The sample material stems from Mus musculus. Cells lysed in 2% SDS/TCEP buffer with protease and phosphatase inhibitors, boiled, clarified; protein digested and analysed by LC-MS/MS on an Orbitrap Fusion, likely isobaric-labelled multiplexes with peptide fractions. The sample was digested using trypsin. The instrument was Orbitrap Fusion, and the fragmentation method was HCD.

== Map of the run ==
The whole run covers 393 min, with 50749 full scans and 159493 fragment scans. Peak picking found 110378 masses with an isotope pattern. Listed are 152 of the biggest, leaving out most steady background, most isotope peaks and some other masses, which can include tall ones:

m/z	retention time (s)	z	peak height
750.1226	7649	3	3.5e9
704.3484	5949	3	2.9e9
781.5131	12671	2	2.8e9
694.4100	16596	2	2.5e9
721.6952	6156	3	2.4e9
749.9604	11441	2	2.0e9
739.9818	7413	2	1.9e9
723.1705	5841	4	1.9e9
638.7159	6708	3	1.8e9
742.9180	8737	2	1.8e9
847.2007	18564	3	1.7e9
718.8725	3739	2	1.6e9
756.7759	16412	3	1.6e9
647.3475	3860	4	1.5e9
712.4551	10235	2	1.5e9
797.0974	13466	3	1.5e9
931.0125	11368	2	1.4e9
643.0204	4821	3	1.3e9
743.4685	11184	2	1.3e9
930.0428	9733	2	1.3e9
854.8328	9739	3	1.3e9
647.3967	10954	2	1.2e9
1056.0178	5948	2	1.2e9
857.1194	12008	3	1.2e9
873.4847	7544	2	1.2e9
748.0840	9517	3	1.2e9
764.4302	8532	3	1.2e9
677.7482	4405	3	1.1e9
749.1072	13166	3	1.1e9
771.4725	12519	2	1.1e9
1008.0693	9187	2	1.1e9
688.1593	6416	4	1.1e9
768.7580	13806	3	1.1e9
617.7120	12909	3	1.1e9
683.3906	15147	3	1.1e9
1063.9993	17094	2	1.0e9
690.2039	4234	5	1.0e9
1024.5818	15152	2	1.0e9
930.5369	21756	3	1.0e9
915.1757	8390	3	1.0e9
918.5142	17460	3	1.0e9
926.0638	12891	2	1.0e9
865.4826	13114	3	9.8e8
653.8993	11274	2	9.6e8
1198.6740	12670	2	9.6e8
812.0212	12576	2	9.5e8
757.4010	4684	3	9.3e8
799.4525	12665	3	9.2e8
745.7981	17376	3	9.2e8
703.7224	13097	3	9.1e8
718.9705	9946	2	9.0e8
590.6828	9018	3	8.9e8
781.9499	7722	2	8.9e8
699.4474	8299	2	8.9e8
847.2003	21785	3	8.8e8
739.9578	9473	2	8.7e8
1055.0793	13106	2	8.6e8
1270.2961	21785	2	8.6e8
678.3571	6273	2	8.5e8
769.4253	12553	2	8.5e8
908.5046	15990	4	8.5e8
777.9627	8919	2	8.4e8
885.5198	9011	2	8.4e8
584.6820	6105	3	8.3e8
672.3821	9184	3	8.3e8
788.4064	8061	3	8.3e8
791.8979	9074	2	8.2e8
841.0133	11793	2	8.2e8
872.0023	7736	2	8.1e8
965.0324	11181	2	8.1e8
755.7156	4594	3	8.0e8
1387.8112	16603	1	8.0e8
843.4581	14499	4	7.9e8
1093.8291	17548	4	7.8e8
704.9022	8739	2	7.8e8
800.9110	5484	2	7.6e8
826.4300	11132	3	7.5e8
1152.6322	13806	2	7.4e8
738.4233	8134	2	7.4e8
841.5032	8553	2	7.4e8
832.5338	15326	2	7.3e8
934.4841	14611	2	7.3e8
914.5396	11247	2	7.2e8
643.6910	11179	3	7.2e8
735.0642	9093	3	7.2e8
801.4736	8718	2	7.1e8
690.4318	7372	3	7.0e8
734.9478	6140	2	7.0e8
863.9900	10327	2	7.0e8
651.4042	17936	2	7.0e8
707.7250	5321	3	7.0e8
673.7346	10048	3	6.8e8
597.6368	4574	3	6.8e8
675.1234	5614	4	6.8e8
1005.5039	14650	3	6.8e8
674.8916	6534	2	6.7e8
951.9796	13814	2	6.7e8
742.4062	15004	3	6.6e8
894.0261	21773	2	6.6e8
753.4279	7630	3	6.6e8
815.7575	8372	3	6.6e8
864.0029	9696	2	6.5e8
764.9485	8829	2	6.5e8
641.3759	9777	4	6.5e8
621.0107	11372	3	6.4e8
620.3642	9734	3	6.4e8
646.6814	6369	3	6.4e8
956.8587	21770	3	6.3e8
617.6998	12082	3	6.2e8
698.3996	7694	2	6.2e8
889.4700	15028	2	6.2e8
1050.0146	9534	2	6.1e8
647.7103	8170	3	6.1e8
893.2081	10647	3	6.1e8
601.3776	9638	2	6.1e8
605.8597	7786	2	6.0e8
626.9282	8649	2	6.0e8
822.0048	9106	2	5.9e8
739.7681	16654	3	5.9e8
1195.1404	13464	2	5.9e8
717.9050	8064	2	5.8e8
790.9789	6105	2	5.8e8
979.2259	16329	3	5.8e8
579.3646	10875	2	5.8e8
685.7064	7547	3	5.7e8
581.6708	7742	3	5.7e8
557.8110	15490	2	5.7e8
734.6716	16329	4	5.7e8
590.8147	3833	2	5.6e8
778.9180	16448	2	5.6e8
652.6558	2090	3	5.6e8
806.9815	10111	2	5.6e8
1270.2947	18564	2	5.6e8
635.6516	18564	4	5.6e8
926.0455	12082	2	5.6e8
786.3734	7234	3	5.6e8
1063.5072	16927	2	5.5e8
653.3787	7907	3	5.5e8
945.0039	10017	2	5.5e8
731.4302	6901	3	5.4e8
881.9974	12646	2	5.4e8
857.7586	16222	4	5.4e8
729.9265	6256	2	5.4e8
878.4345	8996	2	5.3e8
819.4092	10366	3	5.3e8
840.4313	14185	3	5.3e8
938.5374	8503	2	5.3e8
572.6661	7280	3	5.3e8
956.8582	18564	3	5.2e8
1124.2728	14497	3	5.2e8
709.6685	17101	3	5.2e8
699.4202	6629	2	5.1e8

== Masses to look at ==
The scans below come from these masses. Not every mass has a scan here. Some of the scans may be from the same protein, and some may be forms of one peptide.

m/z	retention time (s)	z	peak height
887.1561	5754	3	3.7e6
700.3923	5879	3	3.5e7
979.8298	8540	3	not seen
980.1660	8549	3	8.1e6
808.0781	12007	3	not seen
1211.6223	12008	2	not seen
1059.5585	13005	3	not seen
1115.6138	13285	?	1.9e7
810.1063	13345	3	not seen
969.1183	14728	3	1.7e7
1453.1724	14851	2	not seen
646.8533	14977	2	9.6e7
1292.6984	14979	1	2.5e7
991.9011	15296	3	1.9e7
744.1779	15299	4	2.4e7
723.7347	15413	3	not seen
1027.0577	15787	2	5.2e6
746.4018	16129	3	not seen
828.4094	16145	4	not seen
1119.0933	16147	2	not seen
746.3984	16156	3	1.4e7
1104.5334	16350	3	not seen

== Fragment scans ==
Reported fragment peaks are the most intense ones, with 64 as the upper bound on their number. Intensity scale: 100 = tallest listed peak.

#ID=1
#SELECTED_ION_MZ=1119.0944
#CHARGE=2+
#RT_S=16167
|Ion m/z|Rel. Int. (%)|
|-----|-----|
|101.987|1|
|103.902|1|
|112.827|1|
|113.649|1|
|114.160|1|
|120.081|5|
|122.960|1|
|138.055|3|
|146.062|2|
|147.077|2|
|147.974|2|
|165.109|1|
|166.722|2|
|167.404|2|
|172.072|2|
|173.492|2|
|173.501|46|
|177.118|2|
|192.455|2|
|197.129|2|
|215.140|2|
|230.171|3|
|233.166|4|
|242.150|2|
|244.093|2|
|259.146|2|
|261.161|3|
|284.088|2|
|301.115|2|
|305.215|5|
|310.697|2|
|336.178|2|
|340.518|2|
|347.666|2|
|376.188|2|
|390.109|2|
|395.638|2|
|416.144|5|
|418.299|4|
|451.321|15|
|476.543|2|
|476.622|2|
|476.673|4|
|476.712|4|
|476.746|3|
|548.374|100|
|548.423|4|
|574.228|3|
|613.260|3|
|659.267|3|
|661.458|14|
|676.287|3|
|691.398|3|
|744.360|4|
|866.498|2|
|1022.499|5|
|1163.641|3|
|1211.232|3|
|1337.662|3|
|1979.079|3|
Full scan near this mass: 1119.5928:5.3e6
Possible peptides: {"FLDGNELTLADC[Carbamidomethyl]NLLPK[TMTpro]": "good"}
Matched peaks: 120.081: immonium F, 172.072: internal-GN, 197.129: internal-LT-H2O, 215.140: internal-LT, 233.166: a2, 244.093: internal-NE, 261.161: b2, 301.115: internal-GNE, 305.215: intact tag, 376.188: b3, 390.109: internal-DC[Carbamidomethyl]N, 416.144: internal-DGNE, 451.321: y1, 548.374: y2, 659.267: b6-NH3, 661.458: y3, 1163.641: y7

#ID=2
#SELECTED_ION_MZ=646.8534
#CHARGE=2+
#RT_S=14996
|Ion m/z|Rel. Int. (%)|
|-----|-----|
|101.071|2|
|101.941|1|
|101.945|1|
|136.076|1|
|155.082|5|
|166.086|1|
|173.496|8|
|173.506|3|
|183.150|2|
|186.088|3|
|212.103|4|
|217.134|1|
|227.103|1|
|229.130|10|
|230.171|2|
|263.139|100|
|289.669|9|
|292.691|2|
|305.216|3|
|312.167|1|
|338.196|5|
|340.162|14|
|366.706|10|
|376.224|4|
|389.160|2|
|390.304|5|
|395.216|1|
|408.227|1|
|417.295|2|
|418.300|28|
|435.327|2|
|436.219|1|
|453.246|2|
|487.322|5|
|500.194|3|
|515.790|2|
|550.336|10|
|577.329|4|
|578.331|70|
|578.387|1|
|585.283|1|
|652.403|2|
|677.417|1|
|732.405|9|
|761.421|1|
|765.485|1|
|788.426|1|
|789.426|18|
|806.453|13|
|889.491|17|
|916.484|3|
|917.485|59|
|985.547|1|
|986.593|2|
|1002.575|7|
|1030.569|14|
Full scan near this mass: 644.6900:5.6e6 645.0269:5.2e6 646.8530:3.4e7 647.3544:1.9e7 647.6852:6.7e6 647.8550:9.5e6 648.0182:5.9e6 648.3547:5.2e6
Possible peptides: {"[TMTpro]-LC[Carbamidomethyl]PGGQLPF": "firm"}
Matched peaks: 101.071: immonium Q, 155.082: internal-PG, 166.086: y1, 186.088: internal-GQ, 212.103: internal-PGG, 263.139: y2, 305.216: intact tag, 340.162: internal-PGGQ, 376.224: y3, 390.304: a1, 418.300: b1, 453.246: internal-PGGQL, 550.336: a2, 578.331: b2, 732.405: b4, 789.426: b5, 889.491: a6, 917.485: b6, 1002.575: a7, 1030.569: b7

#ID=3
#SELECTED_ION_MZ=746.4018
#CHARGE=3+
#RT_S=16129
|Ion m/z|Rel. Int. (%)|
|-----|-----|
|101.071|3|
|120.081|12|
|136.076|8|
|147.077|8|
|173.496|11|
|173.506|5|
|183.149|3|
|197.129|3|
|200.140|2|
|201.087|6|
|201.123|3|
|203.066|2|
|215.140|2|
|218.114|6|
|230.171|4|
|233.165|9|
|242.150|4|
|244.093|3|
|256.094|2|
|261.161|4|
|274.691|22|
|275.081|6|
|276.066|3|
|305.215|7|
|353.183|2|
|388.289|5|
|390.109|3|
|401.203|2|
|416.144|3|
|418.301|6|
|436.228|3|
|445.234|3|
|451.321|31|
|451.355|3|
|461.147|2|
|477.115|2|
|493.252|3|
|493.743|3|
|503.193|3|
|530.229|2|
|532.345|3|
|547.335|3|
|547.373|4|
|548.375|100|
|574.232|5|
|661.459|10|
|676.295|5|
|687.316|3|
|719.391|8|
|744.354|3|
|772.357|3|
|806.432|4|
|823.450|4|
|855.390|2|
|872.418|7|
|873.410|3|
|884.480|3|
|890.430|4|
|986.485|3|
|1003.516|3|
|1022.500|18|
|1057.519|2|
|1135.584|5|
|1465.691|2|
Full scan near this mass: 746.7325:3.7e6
Same neutral mass as scan 1, at another charge. The peaks in common include scan 1's b2, y1, y2 and y3.
Possible peptides: {"FLDGNELTLADC[Carbamidomethyl]NLLPK[TMTpro]": "good"}
Matched peaks: 120.081: immonium F, 197.129: internal-LT-H2O, 215.140: internal-LT, 233.165: a2, 244.093: internal-NE, 261.161: b2, 274.691: y2²⁺, 275.081: internal-C[Carbamidomethyl]N, 276.066: internal-DC[Carbamidomethyl], 305.215: intact tag, 390.109: internal-DC[Carbamidomethyl]N, 401.203: internal-TLAD, 416.144: internal-DGNE, 451.321: y1, 461.147: internal-ADC[Carbamidomethyl]N, 503.193: internal-DC[Carbamidomethyl]NL, 530.229: b5-NH3, 548.375: y2, 661.459: y3, 676.295: b6, 772.357: b7-NH3, 872.418: b8-H2O, 873.410: b8-NH3, 890.430: b8, 986.485: b9-NH3, 1003.516: b9, 1057.519: b10-NH3

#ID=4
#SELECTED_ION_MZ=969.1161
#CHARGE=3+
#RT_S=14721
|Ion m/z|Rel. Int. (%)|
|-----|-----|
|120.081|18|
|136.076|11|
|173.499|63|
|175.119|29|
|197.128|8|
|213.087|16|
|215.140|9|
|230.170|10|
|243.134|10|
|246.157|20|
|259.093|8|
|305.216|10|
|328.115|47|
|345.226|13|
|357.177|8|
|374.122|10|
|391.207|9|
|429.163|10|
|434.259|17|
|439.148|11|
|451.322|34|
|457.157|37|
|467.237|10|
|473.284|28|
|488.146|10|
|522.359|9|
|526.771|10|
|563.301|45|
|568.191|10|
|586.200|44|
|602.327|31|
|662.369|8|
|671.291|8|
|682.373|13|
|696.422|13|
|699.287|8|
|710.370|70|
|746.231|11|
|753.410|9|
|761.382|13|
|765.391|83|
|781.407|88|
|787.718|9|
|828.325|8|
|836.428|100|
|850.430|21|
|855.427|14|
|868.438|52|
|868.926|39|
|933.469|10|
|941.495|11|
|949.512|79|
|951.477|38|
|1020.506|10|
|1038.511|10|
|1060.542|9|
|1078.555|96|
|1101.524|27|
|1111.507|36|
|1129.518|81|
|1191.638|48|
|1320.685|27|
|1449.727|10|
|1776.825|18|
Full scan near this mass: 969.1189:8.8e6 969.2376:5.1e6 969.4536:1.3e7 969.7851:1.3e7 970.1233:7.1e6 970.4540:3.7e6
Possible peptides: {"[TMTpro]-EEFASTC[Carbamidomethyl]PDDEEIELAYEQVAR": "firm"}
Matched peaks: 120.081: immonium F, 136.076: immonium Y, 175.119: y1, 213.087: internal-PD, 215.140: internal-EI-CO, 243.134: internal-EI, 246.157: y2, 259.093: internal-EE, 305.216: intact tag, 328.115: internal-PDD, 345.226: y3, 357.177: internal-EQV, 374.122: internal-DEE, 434.259: b1, 457.157: internal-PDDE, 473.284: y4, 488.146: internal-C[Carbamidomethyl]PDD, 563.301: b2, 586.200: internal-PDDEE, 602.327: y5, 682.373: a3, 699.287: internal-PDDEEI, 710.370: b3, 753.410: a4, 765.391: y6, 781.407: b4, 836.428: y7, 850.430: b5-H2O, 868.438: b5, 949.512: y8, 951.477: b6-H2O, 1060.542: y9-H2O, 1078.555: y9, 1101.524: a7, 1111.507: b7-H2O, 1129.518: b7, 1191.638: y10, 1320.685: y11, 1449.727: y12, 1776.825: y15

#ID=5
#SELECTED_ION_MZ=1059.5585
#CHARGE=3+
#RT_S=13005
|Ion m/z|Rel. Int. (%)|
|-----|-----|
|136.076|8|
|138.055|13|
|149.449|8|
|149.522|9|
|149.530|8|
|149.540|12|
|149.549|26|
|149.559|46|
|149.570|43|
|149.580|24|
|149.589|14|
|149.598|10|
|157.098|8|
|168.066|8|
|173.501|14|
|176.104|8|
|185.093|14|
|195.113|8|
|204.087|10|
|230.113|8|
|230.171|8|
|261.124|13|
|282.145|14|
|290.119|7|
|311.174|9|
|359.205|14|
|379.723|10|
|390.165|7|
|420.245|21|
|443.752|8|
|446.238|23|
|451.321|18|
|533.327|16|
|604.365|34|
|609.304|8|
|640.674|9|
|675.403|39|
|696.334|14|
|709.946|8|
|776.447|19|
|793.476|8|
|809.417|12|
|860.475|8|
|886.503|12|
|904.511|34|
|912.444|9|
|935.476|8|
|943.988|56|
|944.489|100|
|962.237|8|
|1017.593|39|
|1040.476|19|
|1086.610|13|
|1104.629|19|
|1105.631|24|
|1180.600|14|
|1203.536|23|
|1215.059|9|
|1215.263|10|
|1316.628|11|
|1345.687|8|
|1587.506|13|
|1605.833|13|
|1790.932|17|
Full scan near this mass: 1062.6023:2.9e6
Possible peptides: {"[TMTpro]-DLAATQISPSPPSPSIQGQSVLSYSPSR picked at isotope +2": "firm"}
Matched peaks: 136.076: immonium Y, 282.145: internal-PSP, 359.205: y3, 420.245: b1, 446.238: y4, 533.327: b2, 604.365: b3, 609.304: y5, 675.403: b4, 696.334: y6, 776.447: b5, 809.417: y7, 886.503: b6-H2O, 904.511: b6, 935.476: y18-NH3²⁺, 943.988: y18²⁺, 944.489: y18²⁺ iso1, 1017.593: b7, 1086.610: b8-H2O, 1104.629: b8, 1105.631: b8 iso1, 1180.600: y11, 1605.833: y15

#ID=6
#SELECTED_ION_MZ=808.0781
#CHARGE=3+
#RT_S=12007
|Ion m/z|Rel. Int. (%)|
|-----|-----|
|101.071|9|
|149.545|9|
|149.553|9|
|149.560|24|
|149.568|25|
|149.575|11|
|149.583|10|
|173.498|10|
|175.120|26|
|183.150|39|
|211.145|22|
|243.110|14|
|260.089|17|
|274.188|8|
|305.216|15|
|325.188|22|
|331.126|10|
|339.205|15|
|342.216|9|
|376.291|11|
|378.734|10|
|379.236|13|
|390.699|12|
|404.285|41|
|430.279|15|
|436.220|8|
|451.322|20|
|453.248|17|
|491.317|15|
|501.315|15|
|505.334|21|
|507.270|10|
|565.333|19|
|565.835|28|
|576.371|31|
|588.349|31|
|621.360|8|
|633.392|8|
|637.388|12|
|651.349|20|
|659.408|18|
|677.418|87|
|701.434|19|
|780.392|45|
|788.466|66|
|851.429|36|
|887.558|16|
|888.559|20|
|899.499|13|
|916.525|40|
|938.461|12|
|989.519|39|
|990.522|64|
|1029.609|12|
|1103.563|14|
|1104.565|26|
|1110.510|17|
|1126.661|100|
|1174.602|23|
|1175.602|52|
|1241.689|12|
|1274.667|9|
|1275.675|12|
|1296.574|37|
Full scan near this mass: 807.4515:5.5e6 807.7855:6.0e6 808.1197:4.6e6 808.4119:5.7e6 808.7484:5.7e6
Possible peptides: {"[TMTpro]-VSC[Carbamidomethyl]EASGDADPLQSLSAGVVR": "firm"}
Matched peaks: 101.071: immonium Q, 175.120: y1, 183.150: internal-PL-CO, 211.145: internal-PL, 260.089: internal-SGD, 274.188: y2, 305.216: intact tag, 331.126: internal-ASGD, 339.205: internal-PLQ, 342.216: y7-H2O²⁺, 376.291: a1, 404.285: b1, 430.279: y4, 491.317: b2, 501.315: y5, 588.349: y6, 651.349: b3, 701.434: y7, 780.392: b4, 788.466: y8, 851.429: b5, 899.499: y9-NH3, 916.525: y9, 938.461: b6, 1029.609: y10, 1110.510: b8, 1126.661: y11, 1241.689: y12, 1296.574: b10

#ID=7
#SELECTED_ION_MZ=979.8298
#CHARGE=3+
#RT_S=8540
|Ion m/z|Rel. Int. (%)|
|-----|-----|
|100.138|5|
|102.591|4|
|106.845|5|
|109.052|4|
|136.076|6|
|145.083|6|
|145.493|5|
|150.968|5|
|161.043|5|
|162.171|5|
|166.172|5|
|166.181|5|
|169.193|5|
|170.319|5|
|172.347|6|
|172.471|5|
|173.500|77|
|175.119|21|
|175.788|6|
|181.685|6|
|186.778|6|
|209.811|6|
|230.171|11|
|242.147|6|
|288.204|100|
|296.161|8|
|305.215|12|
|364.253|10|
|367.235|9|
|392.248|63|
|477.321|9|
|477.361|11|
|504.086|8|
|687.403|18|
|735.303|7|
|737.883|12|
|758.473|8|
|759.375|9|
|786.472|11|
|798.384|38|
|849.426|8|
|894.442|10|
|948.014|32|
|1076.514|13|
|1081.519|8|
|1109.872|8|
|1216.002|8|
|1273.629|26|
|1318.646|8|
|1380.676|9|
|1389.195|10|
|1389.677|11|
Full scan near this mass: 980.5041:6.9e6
Possible peptides: {"[TMTpro]-SPPTVYNSPTDK[TMTpro]EDYMTDLR": "good"}
Matched peaks: 136.076: immonium Y, 175.119: y1, 288.204: y2, 296.161: internal-PPT, 305.215: intact tag, 364.253: a1, 392.248: b1, 687.403: b4, 737.883: y9²⁺, 758.473: a5, 786.472: b5, 798.384: y6, 849.426: y19³⁺, 894.442: y12²⁺, 1076.514: y15²⁺, 1273.629: y19²⁺

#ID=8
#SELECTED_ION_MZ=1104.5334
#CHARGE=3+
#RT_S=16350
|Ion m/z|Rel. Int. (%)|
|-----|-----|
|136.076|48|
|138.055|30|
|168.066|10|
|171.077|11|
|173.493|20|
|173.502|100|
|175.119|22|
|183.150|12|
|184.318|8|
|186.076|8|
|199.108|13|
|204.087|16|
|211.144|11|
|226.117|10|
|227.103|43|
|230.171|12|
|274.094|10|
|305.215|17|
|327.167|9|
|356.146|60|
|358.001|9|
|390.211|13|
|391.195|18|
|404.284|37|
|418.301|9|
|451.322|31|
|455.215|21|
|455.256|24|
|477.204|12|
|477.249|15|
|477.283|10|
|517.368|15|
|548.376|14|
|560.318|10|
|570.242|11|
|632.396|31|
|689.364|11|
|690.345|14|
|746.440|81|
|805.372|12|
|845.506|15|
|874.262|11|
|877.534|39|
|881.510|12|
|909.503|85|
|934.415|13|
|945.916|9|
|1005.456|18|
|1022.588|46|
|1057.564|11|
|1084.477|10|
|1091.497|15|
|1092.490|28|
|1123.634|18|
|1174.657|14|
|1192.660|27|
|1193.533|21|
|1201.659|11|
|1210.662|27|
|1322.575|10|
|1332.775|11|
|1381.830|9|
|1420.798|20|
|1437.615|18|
Possible peptides: {"[TMTpro]-VLDNYLTSPLPEEVDETSAEDEGISQ[Deamidated]R": "fair"}
Matched peaks: 136.076: immonium Y, 175.119: y1, 183.150: internal-PL-CO, 199.108: internal-PE-CO, 211.144: internal-PL, 227.103: internal-PE, 305.215: intact tag, 356.146: internal-PEE, 391.195: y3, 404.284: b1, 455.215: internal-PEEV, 517.368: b2, 570.242: internal-PEEVD, 632.396: b3, 690.345: y6, 746.440: b4, 805.372: y7, 881.510: a5, 909.503: b5, 934.415: y8, 1005.456: y9, 1022.588: b6, 1092.490: y10, 1123.634: b7, 1192.660: b8-H2O, 1193.533: y11, 1210.662: b8, 1322.575: y12, 1420.798: b10, 1437.615: y13

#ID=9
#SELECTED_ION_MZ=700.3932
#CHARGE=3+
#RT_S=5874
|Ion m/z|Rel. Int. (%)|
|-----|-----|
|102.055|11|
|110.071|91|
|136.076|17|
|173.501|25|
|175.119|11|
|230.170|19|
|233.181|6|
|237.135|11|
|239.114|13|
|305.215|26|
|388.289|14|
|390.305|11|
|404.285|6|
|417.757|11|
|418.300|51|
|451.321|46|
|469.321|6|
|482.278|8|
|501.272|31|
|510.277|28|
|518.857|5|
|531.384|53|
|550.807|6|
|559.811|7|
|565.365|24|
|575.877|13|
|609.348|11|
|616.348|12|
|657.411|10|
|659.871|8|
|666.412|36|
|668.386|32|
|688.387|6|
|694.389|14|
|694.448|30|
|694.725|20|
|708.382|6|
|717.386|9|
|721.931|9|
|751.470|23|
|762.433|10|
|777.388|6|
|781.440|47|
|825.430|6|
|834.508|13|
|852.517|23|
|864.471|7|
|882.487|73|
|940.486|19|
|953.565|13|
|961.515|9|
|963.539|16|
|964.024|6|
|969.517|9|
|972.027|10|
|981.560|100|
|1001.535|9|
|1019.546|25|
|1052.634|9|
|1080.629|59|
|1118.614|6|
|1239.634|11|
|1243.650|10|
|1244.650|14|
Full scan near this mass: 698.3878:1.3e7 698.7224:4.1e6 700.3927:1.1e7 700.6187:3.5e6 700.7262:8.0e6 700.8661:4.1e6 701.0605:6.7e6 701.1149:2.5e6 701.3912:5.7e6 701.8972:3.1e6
Possible peptides: {"[TMTpro]-LLYGTEVHTDTNK[TMTpro]": "firm"}
Matched peaks: 102.055: immonium E, 110.071: immonium H, 136.076: immonium Y, 237.135: internal-VH, 239.114: internal-HT, 305.215: intact tag, 390.305: a1, 418.300: b1, 451.321: y1, 501.272: y6-H2O²⁺, 510.277: y6²⁺, 531.384: b2, 550.807: y7-H2O²⁺, 559.811: y7²⁺, 565.365: y2, 609.348: b8²⁺, 659.871: b9²⁺, 666.412: y3, 694.389: precursor-H2O³⁺, 694.448: b3, 694.725: precursor-NH3³⁺, 708.382: b10-H2O²⁺, 717.386: b10²⁺, 751.470: b4, 781.440: y4, 834.508: b5-H2O, 852.517: b5, 864.471: y5-H2O, 882.487: y5, 953.565: a6, 981.560: b6, 1001.535: y6-H2O, 1019.546: y6, 1052.634: a7, 1080.629: b7, 1118.614: y7

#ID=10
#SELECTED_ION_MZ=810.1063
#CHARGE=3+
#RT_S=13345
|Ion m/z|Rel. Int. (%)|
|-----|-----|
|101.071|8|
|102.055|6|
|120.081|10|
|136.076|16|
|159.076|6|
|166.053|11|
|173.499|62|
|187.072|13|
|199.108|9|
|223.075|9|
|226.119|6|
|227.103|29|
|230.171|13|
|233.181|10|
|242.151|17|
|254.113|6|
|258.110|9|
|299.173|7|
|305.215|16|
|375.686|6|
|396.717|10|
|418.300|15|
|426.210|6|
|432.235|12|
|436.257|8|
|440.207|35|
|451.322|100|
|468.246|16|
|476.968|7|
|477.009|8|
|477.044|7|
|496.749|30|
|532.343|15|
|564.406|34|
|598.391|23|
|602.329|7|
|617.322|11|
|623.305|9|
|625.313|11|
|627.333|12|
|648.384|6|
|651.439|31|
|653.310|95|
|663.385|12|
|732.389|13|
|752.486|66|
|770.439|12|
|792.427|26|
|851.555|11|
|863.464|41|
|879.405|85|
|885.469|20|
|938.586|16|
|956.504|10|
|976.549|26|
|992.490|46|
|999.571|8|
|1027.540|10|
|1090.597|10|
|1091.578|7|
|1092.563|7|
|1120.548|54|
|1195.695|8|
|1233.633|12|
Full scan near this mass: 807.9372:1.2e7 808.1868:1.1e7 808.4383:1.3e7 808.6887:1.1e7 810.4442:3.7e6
Possible peptides: {"[TMTpro]-MGC[Carbamidomethyl]PELQIGEASVTSLK[TMTpro]": "firm"}
Matched peaks: 101.071: immonium Q, 102.055: immonium E, 159.076: internal-AS, 187.072: internal-GE, 199.108: internal-PE-CO, 227.103: internal-PE, 242.151: internal-LQ, 258.110: internal-GEA, 299.173: internal-QIG, 305.215: intact tag, 436.257: b1, 451.322: y1, 468.246: internal-PELQ, 564.406: y2, 625.313: a3, 651.439: y3, 653.310: b3, 752.486: y4, 851.555: y5, 879.405: b5, 938.586: y6, 992.490: b6, 1120.548: b7, 1195.695: y9, 1233.633: b8

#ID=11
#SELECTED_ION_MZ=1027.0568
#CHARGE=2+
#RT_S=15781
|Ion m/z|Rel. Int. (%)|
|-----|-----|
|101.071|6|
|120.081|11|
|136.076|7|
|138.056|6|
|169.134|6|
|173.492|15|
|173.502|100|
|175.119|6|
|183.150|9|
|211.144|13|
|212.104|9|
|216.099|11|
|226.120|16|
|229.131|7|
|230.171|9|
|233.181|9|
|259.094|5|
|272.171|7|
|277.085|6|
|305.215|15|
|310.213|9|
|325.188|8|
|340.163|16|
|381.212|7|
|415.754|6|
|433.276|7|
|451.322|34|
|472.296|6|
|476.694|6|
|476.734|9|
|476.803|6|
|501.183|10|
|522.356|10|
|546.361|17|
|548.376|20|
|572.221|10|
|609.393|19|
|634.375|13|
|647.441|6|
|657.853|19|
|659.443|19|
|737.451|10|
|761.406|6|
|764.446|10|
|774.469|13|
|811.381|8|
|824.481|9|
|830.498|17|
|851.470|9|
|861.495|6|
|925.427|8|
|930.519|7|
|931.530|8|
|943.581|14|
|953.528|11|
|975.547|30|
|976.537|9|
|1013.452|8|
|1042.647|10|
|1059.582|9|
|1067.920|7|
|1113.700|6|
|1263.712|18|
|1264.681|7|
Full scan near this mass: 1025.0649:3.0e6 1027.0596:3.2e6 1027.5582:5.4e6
Possible peptides: {"[TMTpro]-QLLDHMDSWTAK[TMTpro]": "good"}
Matched peaks: 101.071: immonium Q, 305.215: intact tag, 433.276: b1, 451.322: y1, 522.356: y2, 546.361: b2, 659.443: b3, 774.469: b4

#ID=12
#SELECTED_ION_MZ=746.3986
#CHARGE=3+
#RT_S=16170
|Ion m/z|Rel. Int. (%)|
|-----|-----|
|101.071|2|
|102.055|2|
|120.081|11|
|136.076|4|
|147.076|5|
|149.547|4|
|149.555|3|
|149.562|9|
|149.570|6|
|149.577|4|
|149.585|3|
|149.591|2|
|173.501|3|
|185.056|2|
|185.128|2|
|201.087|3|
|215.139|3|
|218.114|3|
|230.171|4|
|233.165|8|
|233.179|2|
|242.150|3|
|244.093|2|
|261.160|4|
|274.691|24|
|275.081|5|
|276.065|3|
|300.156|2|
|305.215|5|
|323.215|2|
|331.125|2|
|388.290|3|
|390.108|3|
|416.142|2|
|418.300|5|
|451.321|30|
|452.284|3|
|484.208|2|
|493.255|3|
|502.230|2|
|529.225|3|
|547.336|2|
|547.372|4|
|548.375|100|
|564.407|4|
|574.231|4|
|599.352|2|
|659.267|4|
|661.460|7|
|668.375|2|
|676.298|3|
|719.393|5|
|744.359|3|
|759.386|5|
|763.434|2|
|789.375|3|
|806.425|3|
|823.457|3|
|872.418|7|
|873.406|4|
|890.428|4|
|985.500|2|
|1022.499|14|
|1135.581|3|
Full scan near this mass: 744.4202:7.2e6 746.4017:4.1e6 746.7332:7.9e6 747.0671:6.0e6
The same neutral mass as scan 1, at another charge and at about the same time. Recurring here: that scan's b2, y1, y2 and y3.
Possible peptides: {"FLDGNELTLADC[Carbamidomethyl]NLLPK[TMTpro]": "good"}
Matched peaks: 102.055: immonium E, 120.081: immonium F, 185.128: internal-LA, 215.139: internal-LT, 233.165: a2, 244.093: internal-NE, 261.160: b2, 274.691: y2²⁺, 275.081: internal-C[Carbamidomethyl]N, 276.065: internal-DC[Carbamidomethyl], 300.156: internal-LAD, 305.215: intact tag, 390.108: internal-DC[Carbamidomethyl]N, 416.142: internal-DGNE, 451.321: y1, 548.375: y2, 659.267: b6-NH3, 661.460: y3, 676.298: b6, 789.375: b7, 872.418: b8-H2O, 873.406: b8-NH3, 890.428: b8, 985.500: b9-H2O

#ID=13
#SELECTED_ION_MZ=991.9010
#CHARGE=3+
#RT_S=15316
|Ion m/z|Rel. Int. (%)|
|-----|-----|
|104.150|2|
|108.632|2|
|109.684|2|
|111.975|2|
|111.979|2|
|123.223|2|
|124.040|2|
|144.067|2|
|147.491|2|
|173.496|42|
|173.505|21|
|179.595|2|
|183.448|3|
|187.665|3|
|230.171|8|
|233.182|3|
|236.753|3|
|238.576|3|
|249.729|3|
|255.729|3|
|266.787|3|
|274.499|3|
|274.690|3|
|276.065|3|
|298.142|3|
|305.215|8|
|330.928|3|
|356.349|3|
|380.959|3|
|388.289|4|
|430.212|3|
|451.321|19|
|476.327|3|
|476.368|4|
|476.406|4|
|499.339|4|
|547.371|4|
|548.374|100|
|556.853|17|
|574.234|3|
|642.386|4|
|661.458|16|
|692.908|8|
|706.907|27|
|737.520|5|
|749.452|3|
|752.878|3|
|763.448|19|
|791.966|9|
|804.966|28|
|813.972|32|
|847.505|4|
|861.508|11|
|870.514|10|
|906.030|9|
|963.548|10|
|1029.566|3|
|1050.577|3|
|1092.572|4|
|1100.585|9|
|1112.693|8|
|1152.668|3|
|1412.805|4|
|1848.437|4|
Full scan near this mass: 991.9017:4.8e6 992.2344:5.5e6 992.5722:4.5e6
Compared with scan 3, this peptide measures about 736.50 Da heavier. Recurring here: scan 3's y1, y2, y2²⁺ and y3. Moved by the same mass: that scan's b6 to 1412.805 (b7 here).
Possible peptides: {"[TMTpro]-K[TMTpro]FLDGNELTLADC[Carbamidomethyl]NLLPK[TMTpro]": "firm"}
Matched peaks: 274.690: y2²⁺, 276.065: internal-DC[Carbamidomethyl], 305.215: intact tag, 451.321: y1, 499.339: b3²⁺, 548.374: y2, 556.853: b4²⁺, 642.386: b6²⁺, 661.458: y3, 706.907: b7²⁺, 737.520: b1, 763.448: b8²⁺, 804.966: b9-H2O²⁺, 813.972: b9²⁺, 861.508: b10-H2O²⁺, 870.514: b10²⁺, 906.030: b11²⁺, 963.548: b12²⁺, 1100.585: b14²⁺, 1112.693: b4, 1412.805: b7

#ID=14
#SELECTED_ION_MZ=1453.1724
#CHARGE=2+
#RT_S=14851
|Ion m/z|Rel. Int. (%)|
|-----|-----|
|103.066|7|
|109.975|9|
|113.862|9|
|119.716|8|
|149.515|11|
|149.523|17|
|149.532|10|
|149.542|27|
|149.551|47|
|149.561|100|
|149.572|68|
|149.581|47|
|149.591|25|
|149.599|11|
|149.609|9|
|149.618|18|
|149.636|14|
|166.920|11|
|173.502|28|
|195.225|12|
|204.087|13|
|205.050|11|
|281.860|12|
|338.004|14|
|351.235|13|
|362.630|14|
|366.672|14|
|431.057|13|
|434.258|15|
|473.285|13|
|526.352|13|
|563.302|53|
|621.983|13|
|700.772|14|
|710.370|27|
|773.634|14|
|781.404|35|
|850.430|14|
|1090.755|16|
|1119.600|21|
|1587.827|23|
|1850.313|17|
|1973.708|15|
Same neutral mass as scan 4, in a different charge state, but 2 min later. Shared peaks include that scan's b1, b2, b3, b4 and y4.
Possible peptides: {"[TMTpro]-EEFASTC[Carbamidomethyl]PDDEEIELAYEQVAR": "tentative"}
Matched peaks: 434.258: b1, 473.285: y4, 563.302: b2, 710.370: b3, 781.404: b4, 850.430: b5-H2O

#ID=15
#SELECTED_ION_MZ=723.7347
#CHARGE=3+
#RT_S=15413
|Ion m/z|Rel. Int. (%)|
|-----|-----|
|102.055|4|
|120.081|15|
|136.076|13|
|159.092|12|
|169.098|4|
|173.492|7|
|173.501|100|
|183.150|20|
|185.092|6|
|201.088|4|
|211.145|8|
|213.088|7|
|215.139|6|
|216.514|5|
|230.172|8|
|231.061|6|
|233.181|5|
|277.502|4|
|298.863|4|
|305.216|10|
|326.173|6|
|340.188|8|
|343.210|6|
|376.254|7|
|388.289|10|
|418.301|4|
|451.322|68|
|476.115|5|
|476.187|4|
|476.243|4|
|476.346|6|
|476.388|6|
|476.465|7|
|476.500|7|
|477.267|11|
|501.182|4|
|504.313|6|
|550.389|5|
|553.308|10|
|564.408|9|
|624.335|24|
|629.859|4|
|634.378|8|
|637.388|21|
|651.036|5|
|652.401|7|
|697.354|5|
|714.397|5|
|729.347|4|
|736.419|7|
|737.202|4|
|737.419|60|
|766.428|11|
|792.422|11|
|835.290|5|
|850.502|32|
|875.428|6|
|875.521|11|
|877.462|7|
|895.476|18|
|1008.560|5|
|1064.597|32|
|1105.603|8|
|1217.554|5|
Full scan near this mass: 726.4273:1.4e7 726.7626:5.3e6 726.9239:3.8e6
Possible peptides: {"[TMTpro]-GDFLIVDPIEEGEK[TMTpro]": "firm"}
Matched peaks: 102.055: immonium E, 120.081: immonium F, 183.150: internal-PI-CO, 185.092: internal-DP-CO, 211.145: internal-PI, 213.088: internal-DP, 305.216: intact tag, 326.173: internal-DPI, 340.188: internal-PIE, 451.322: y1, 477.267: b2, 553.308: y7²⁺, 624.335: b3, 637.388: y3, 737.419: b4, 766.428: y4, 850.502: b5, 877.462: y5-H2O, 895.476: y5, 1008.560: y6, 1064.597: b7, 1105.603: y7

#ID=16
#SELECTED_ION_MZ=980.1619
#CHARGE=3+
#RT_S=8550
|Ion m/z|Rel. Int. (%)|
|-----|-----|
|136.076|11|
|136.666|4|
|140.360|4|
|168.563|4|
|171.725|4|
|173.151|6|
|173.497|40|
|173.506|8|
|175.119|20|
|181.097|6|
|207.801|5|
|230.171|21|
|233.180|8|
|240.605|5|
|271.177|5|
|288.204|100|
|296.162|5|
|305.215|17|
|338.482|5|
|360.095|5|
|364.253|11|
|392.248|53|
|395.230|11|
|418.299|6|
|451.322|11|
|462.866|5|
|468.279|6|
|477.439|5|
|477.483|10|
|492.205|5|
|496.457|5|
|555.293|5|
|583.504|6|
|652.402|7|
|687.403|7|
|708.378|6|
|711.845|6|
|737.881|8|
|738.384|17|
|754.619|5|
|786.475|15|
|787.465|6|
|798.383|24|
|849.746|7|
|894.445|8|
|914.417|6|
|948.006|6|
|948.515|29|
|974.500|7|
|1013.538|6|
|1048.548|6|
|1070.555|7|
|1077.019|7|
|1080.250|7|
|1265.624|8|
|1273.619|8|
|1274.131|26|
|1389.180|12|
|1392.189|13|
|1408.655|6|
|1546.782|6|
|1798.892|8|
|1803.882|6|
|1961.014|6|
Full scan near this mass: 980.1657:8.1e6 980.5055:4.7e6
Relative to scan 7, this peptide measures about 1.00 Da heavier. The peaks in common include that scan's b1, b4, b5, y1, y2, y6, y9²⁺ and y12²⁺. Moved by the same mass, divided by the ion's charge: scan 7's y15²⁺ to 1077.019, y19²⁺ to 1274.131, y19³⁺ to 849.746.
Possible peptides: {"[TMTpro]-SPPTVYN[Deamidated]SPTDK[TMTpro]EDYMTDLR": "tentative", "[TMTpro]-SPPTVYNSPTDK[TMTpro]EDYMTDLR picked at isotope +1": "speculative"}
Either deamidation, or the instrument picked a heavier isotope.
Matched peaks for the first candidate: 136.076: immonium Y, 175.119: y1, 271.177: y2-NH3, 288.204: y2, 296.162: internal-PPT, 305.215: intact tag, 364.253: a1, 392.248: b1, 395.230: internal-PPTV, 687.403: b4, 737.881: y9²⁺, 786.475: b5, 798.383: y6, 849.746: y19³⁺, 894.445: y12²⁺, 1013.538: b13²⁺, 1077.019: y15²⁺, 1274.131: y19²⁺

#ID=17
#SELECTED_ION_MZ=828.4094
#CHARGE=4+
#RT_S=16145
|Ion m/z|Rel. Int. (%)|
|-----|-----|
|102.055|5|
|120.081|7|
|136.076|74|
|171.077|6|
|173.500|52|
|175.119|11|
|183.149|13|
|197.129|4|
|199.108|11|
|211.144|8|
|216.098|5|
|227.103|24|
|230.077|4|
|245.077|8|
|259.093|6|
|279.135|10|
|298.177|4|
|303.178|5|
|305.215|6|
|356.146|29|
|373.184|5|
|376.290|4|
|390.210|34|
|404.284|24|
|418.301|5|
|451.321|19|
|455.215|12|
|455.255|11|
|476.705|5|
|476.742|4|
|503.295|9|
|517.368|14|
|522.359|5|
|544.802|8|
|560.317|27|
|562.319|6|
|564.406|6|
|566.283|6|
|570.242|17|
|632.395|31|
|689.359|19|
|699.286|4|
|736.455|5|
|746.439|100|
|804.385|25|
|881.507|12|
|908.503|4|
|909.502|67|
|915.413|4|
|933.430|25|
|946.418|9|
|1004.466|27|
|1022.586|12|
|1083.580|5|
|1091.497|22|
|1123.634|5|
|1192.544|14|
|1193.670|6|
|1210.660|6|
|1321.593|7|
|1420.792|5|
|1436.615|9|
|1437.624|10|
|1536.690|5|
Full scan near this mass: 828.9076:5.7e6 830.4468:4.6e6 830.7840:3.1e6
Possible peptides: {"[TMTpro]-VLDNYLTSPLPEEVDETSAEDEGISQR": "firm"}
Matched peaks: 102.055: immonium E, 136.076: immonium Y, 175.119: y1, 183.149: internal-PL-CO, 199.108: internal-PE-CO, 211.144: internal-PL, 216.098: internal-SQ, 227.103: internal-PE, 230.077: internal-DN, 245.077: internal-DE, 259.093: internal-EE, 298.177: internal-SPL, 303.178: y2, 305.215: intact tag, 356.146: internal-PEE, 373.184: y3-NH3, 376.290: a1, 390.210: y3, 404.284: b1, 455.215: internal-PEEV, 503.295: y4, 517.368: b2, 560.317: y5, 566.283: internal-PLPEE, 570.242: internal-PEEVD, 632.395: b3, 689.359: y6, 699.286: internal-PEEVDE, 746.439: b4, 804.385: y7, 881.507: a5, 909.502: b5, 915.413: y8-H2O, 933.430: y8, 1004.466: y9, 1022.586: b6, 1091.497: y10, 1123.634: b7, 1192.544: y11, 1210.660: b8, 1321.593: y12, 1420.792: b10, 1436.615: y13, 1437.624: y13 iso1

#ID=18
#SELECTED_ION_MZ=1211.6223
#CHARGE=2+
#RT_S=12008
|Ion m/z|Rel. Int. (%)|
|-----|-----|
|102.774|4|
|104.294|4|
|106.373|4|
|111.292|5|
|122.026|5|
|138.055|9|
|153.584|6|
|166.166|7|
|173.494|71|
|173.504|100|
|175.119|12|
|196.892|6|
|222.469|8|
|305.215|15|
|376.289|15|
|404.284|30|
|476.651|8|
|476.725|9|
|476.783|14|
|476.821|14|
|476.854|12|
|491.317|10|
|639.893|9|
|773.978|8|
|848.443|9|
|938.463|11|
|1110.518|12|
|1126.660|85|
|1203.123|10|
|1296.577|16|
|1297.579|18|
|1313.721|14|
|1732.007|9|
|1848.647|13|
Same neutral mass as scan 6, in a different charge state and at about the same time. Recurring here: scan 6's b1, b2, b6, b8, b10, y1 and y11.
Possible peptides: {"[TMTpro]-VSC[Carbamidomethyl]EASGDADPLQSLSAGVVR": "good"}
Matched peaks: 175.119: y1, 305.215: intact tag, 376.289: a1, 404.284: b1, 491.317: b2, 938.463: b6, 1110.518: b8, 1126.660: y11, 1296.577: b10, 1297.579: b10 iso1

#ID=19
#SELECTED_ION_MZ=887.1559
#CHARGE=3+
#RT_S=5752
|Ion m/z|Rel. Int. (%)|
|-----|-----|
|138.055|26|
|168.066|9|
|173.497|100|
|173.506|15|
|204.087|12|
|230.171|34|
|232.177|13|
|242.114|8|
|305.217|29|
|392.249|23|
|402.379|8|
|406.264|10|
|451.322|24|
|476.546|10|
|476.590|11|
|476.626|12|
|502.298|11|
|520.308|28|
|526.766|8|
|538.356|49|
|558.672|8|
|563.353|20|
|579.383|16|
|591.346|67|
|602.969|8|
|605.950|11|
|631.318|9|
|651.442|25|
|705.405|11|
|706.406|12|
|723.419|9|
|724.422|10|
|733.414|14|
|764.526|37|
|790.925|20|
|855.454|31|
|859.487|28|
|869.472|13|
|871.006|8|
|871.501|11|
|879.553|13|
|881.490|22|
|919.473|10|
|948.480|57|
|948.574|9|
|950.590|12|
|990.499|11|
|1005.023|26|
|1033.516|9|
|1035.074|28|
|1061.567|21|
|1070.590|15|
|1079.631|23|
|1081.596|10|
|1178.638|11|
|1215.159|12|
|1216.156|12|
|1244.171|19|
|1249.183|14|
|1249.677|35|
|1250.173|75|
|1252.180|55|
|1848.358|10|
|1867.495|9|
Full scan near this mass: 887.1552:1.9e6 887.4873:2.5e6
Possible peptides: {"[TMTpro]-SQAPC[Carbamidomethyl]ANK[TMTpro]DEADLISK[TMTpro]": "firm"}
Matched peaks: 305.217: intact tag, 392.249: b1, 451.322: y1, 502.298: b2-H2O, 520.308: b2, 538.356: y2, 563.353: a3, 591.346: b3, 651.442: y3, 733.414: b8²⁺, 764.526: y4, 790.925: b9²⁺, 855.454: b10²⁺, 871.006: y10²⁺, 871.501: y10²⁺ iso1, 879.553: y5, 881.490: precursor-NH3³⁺, 919.473: b6, 948.480: b12²⁺, 950.590: y6, 1005.023: b13²⁺, 1033.516: b7, 1035.074: y13²⁺, 1061.567: b14²⁺, 1070.590: y14²⁺, 1079.631: y7

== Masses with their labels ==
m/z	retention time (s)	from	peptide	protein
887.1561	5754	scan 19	[TMTpro]-SQAPC[Carbamidomethyl]ANK[TMTpro]DEADLISK[TMTpro]	Tmem209
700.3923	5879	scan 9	[TMTpro]-LLYGTEVHTDTNK[TMTpro]	Clic1
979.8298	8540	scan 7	[TMTpro]-SPPTVYNSPTDK[TMTpro]EDYMTDLR	Tmem209
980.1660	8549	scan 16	[TMTpro]-SPPTVYN[Deamidated]SPTDK[TMTpro]EDYMTDLR (uncertain)	Tmem209
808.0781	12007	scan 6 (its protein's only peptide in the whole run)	[TMTpro]-VSC[Carbamidomethyl]EASGDADPLQSLSAGVVR	Gon7 (rests on one peptide)
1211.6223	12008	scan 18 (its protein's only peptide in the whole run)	[TMTpro]-VSC[Carbamidomethyl]EASGDADPLQSLSAGVVR	Gon7 (rests on one peptide)
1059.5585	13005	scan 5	[TMTpro]-DLAATQISPSPPSPSIQGQSVLSYSPSR picked at isotope +2	Tmem209
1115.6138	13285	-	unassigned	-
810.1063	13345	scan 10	[TMTpro]-MGC[Carbamidomethyl]PELQIGEASVTSLK[TMTpro]	Tmem209
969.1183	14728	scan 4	[TMTpro]-EEFASTC[Carbamidomethyl]PDDEEIELAYEQVAR	Clic1
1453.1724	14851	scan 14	[TMTpro]-EEFASTC[Carbamidomethyl]PDDEEIELAYEQVAR (uncertain)	Clic1, if the peptide is right
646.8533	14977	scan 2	[TMTpro]-LC[Carbamidomethyl]PGGQLPF	Clic1
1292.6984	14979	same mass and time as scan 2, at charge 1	[TMTpro]-LC[Carbamidomethyl]PGGQLPF	Clic1
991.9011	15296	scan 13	[TMTpro]-K[TMTpro]FLDGNELTLADC[Carbamidomethyl]NLLPK[TMTpro]	Clic1
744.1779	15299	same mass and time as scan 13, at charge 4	[TMTpro]-K[TMTpro]FLDGNELTLADC[Carbamidomethyl]NLLPK[TMTpro]	Clic1
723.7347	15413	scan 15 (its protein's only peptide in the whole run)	[TMTpro]-GDFLIVDPIEEGEK[TMTpro]	Eif1ad (rests on one peptide)
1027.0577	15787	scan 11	[TMTpro]-QLLDHMDSWTAK[TMTpro]	Tmem209
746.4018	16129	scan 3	FLDGNELTLADC[Carbamidomethyl]NLLPK[TMTpro]	Clic1
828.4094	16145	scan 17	[TMTpro]-VLDNYLTSPLPEEVDETSAEDEGISQR	Clic1
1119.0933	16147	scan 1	FLDGNELTLADC[Carbamidomethyl]NLLPK[TMTpro]	Clic1
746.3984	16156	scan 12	FLDGNELTLADC[Carbamidomethyl]NLLPK[TMTpro]	Clic1
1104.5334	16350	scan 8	[TMTpro]-VLDNYLTSPLPEEVDETSAEDEGISQ[Deamidated]R (uncertain)	Clic1, if the peptide is right

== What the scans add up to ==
- Scans 1, 2, 3, 4, 9, 12, 13 and 17: 6 peptides of Chloride intracellular channel protein 1 (Clic1, Q9Z1Q5). These scans cover residues 58-79, 139-183 and 217-238 of its 241 residues. Scans 8 and 14 may belong here too.
- Scans 5, 7, 10, 11, 16 and 19: 5 peptides of Transmembrane protein 209 (Tmem209, Q8BRG8). These scans cover residues 119-146, 221-240, 297-312, 327-338 and 365-381 of its 561 residues.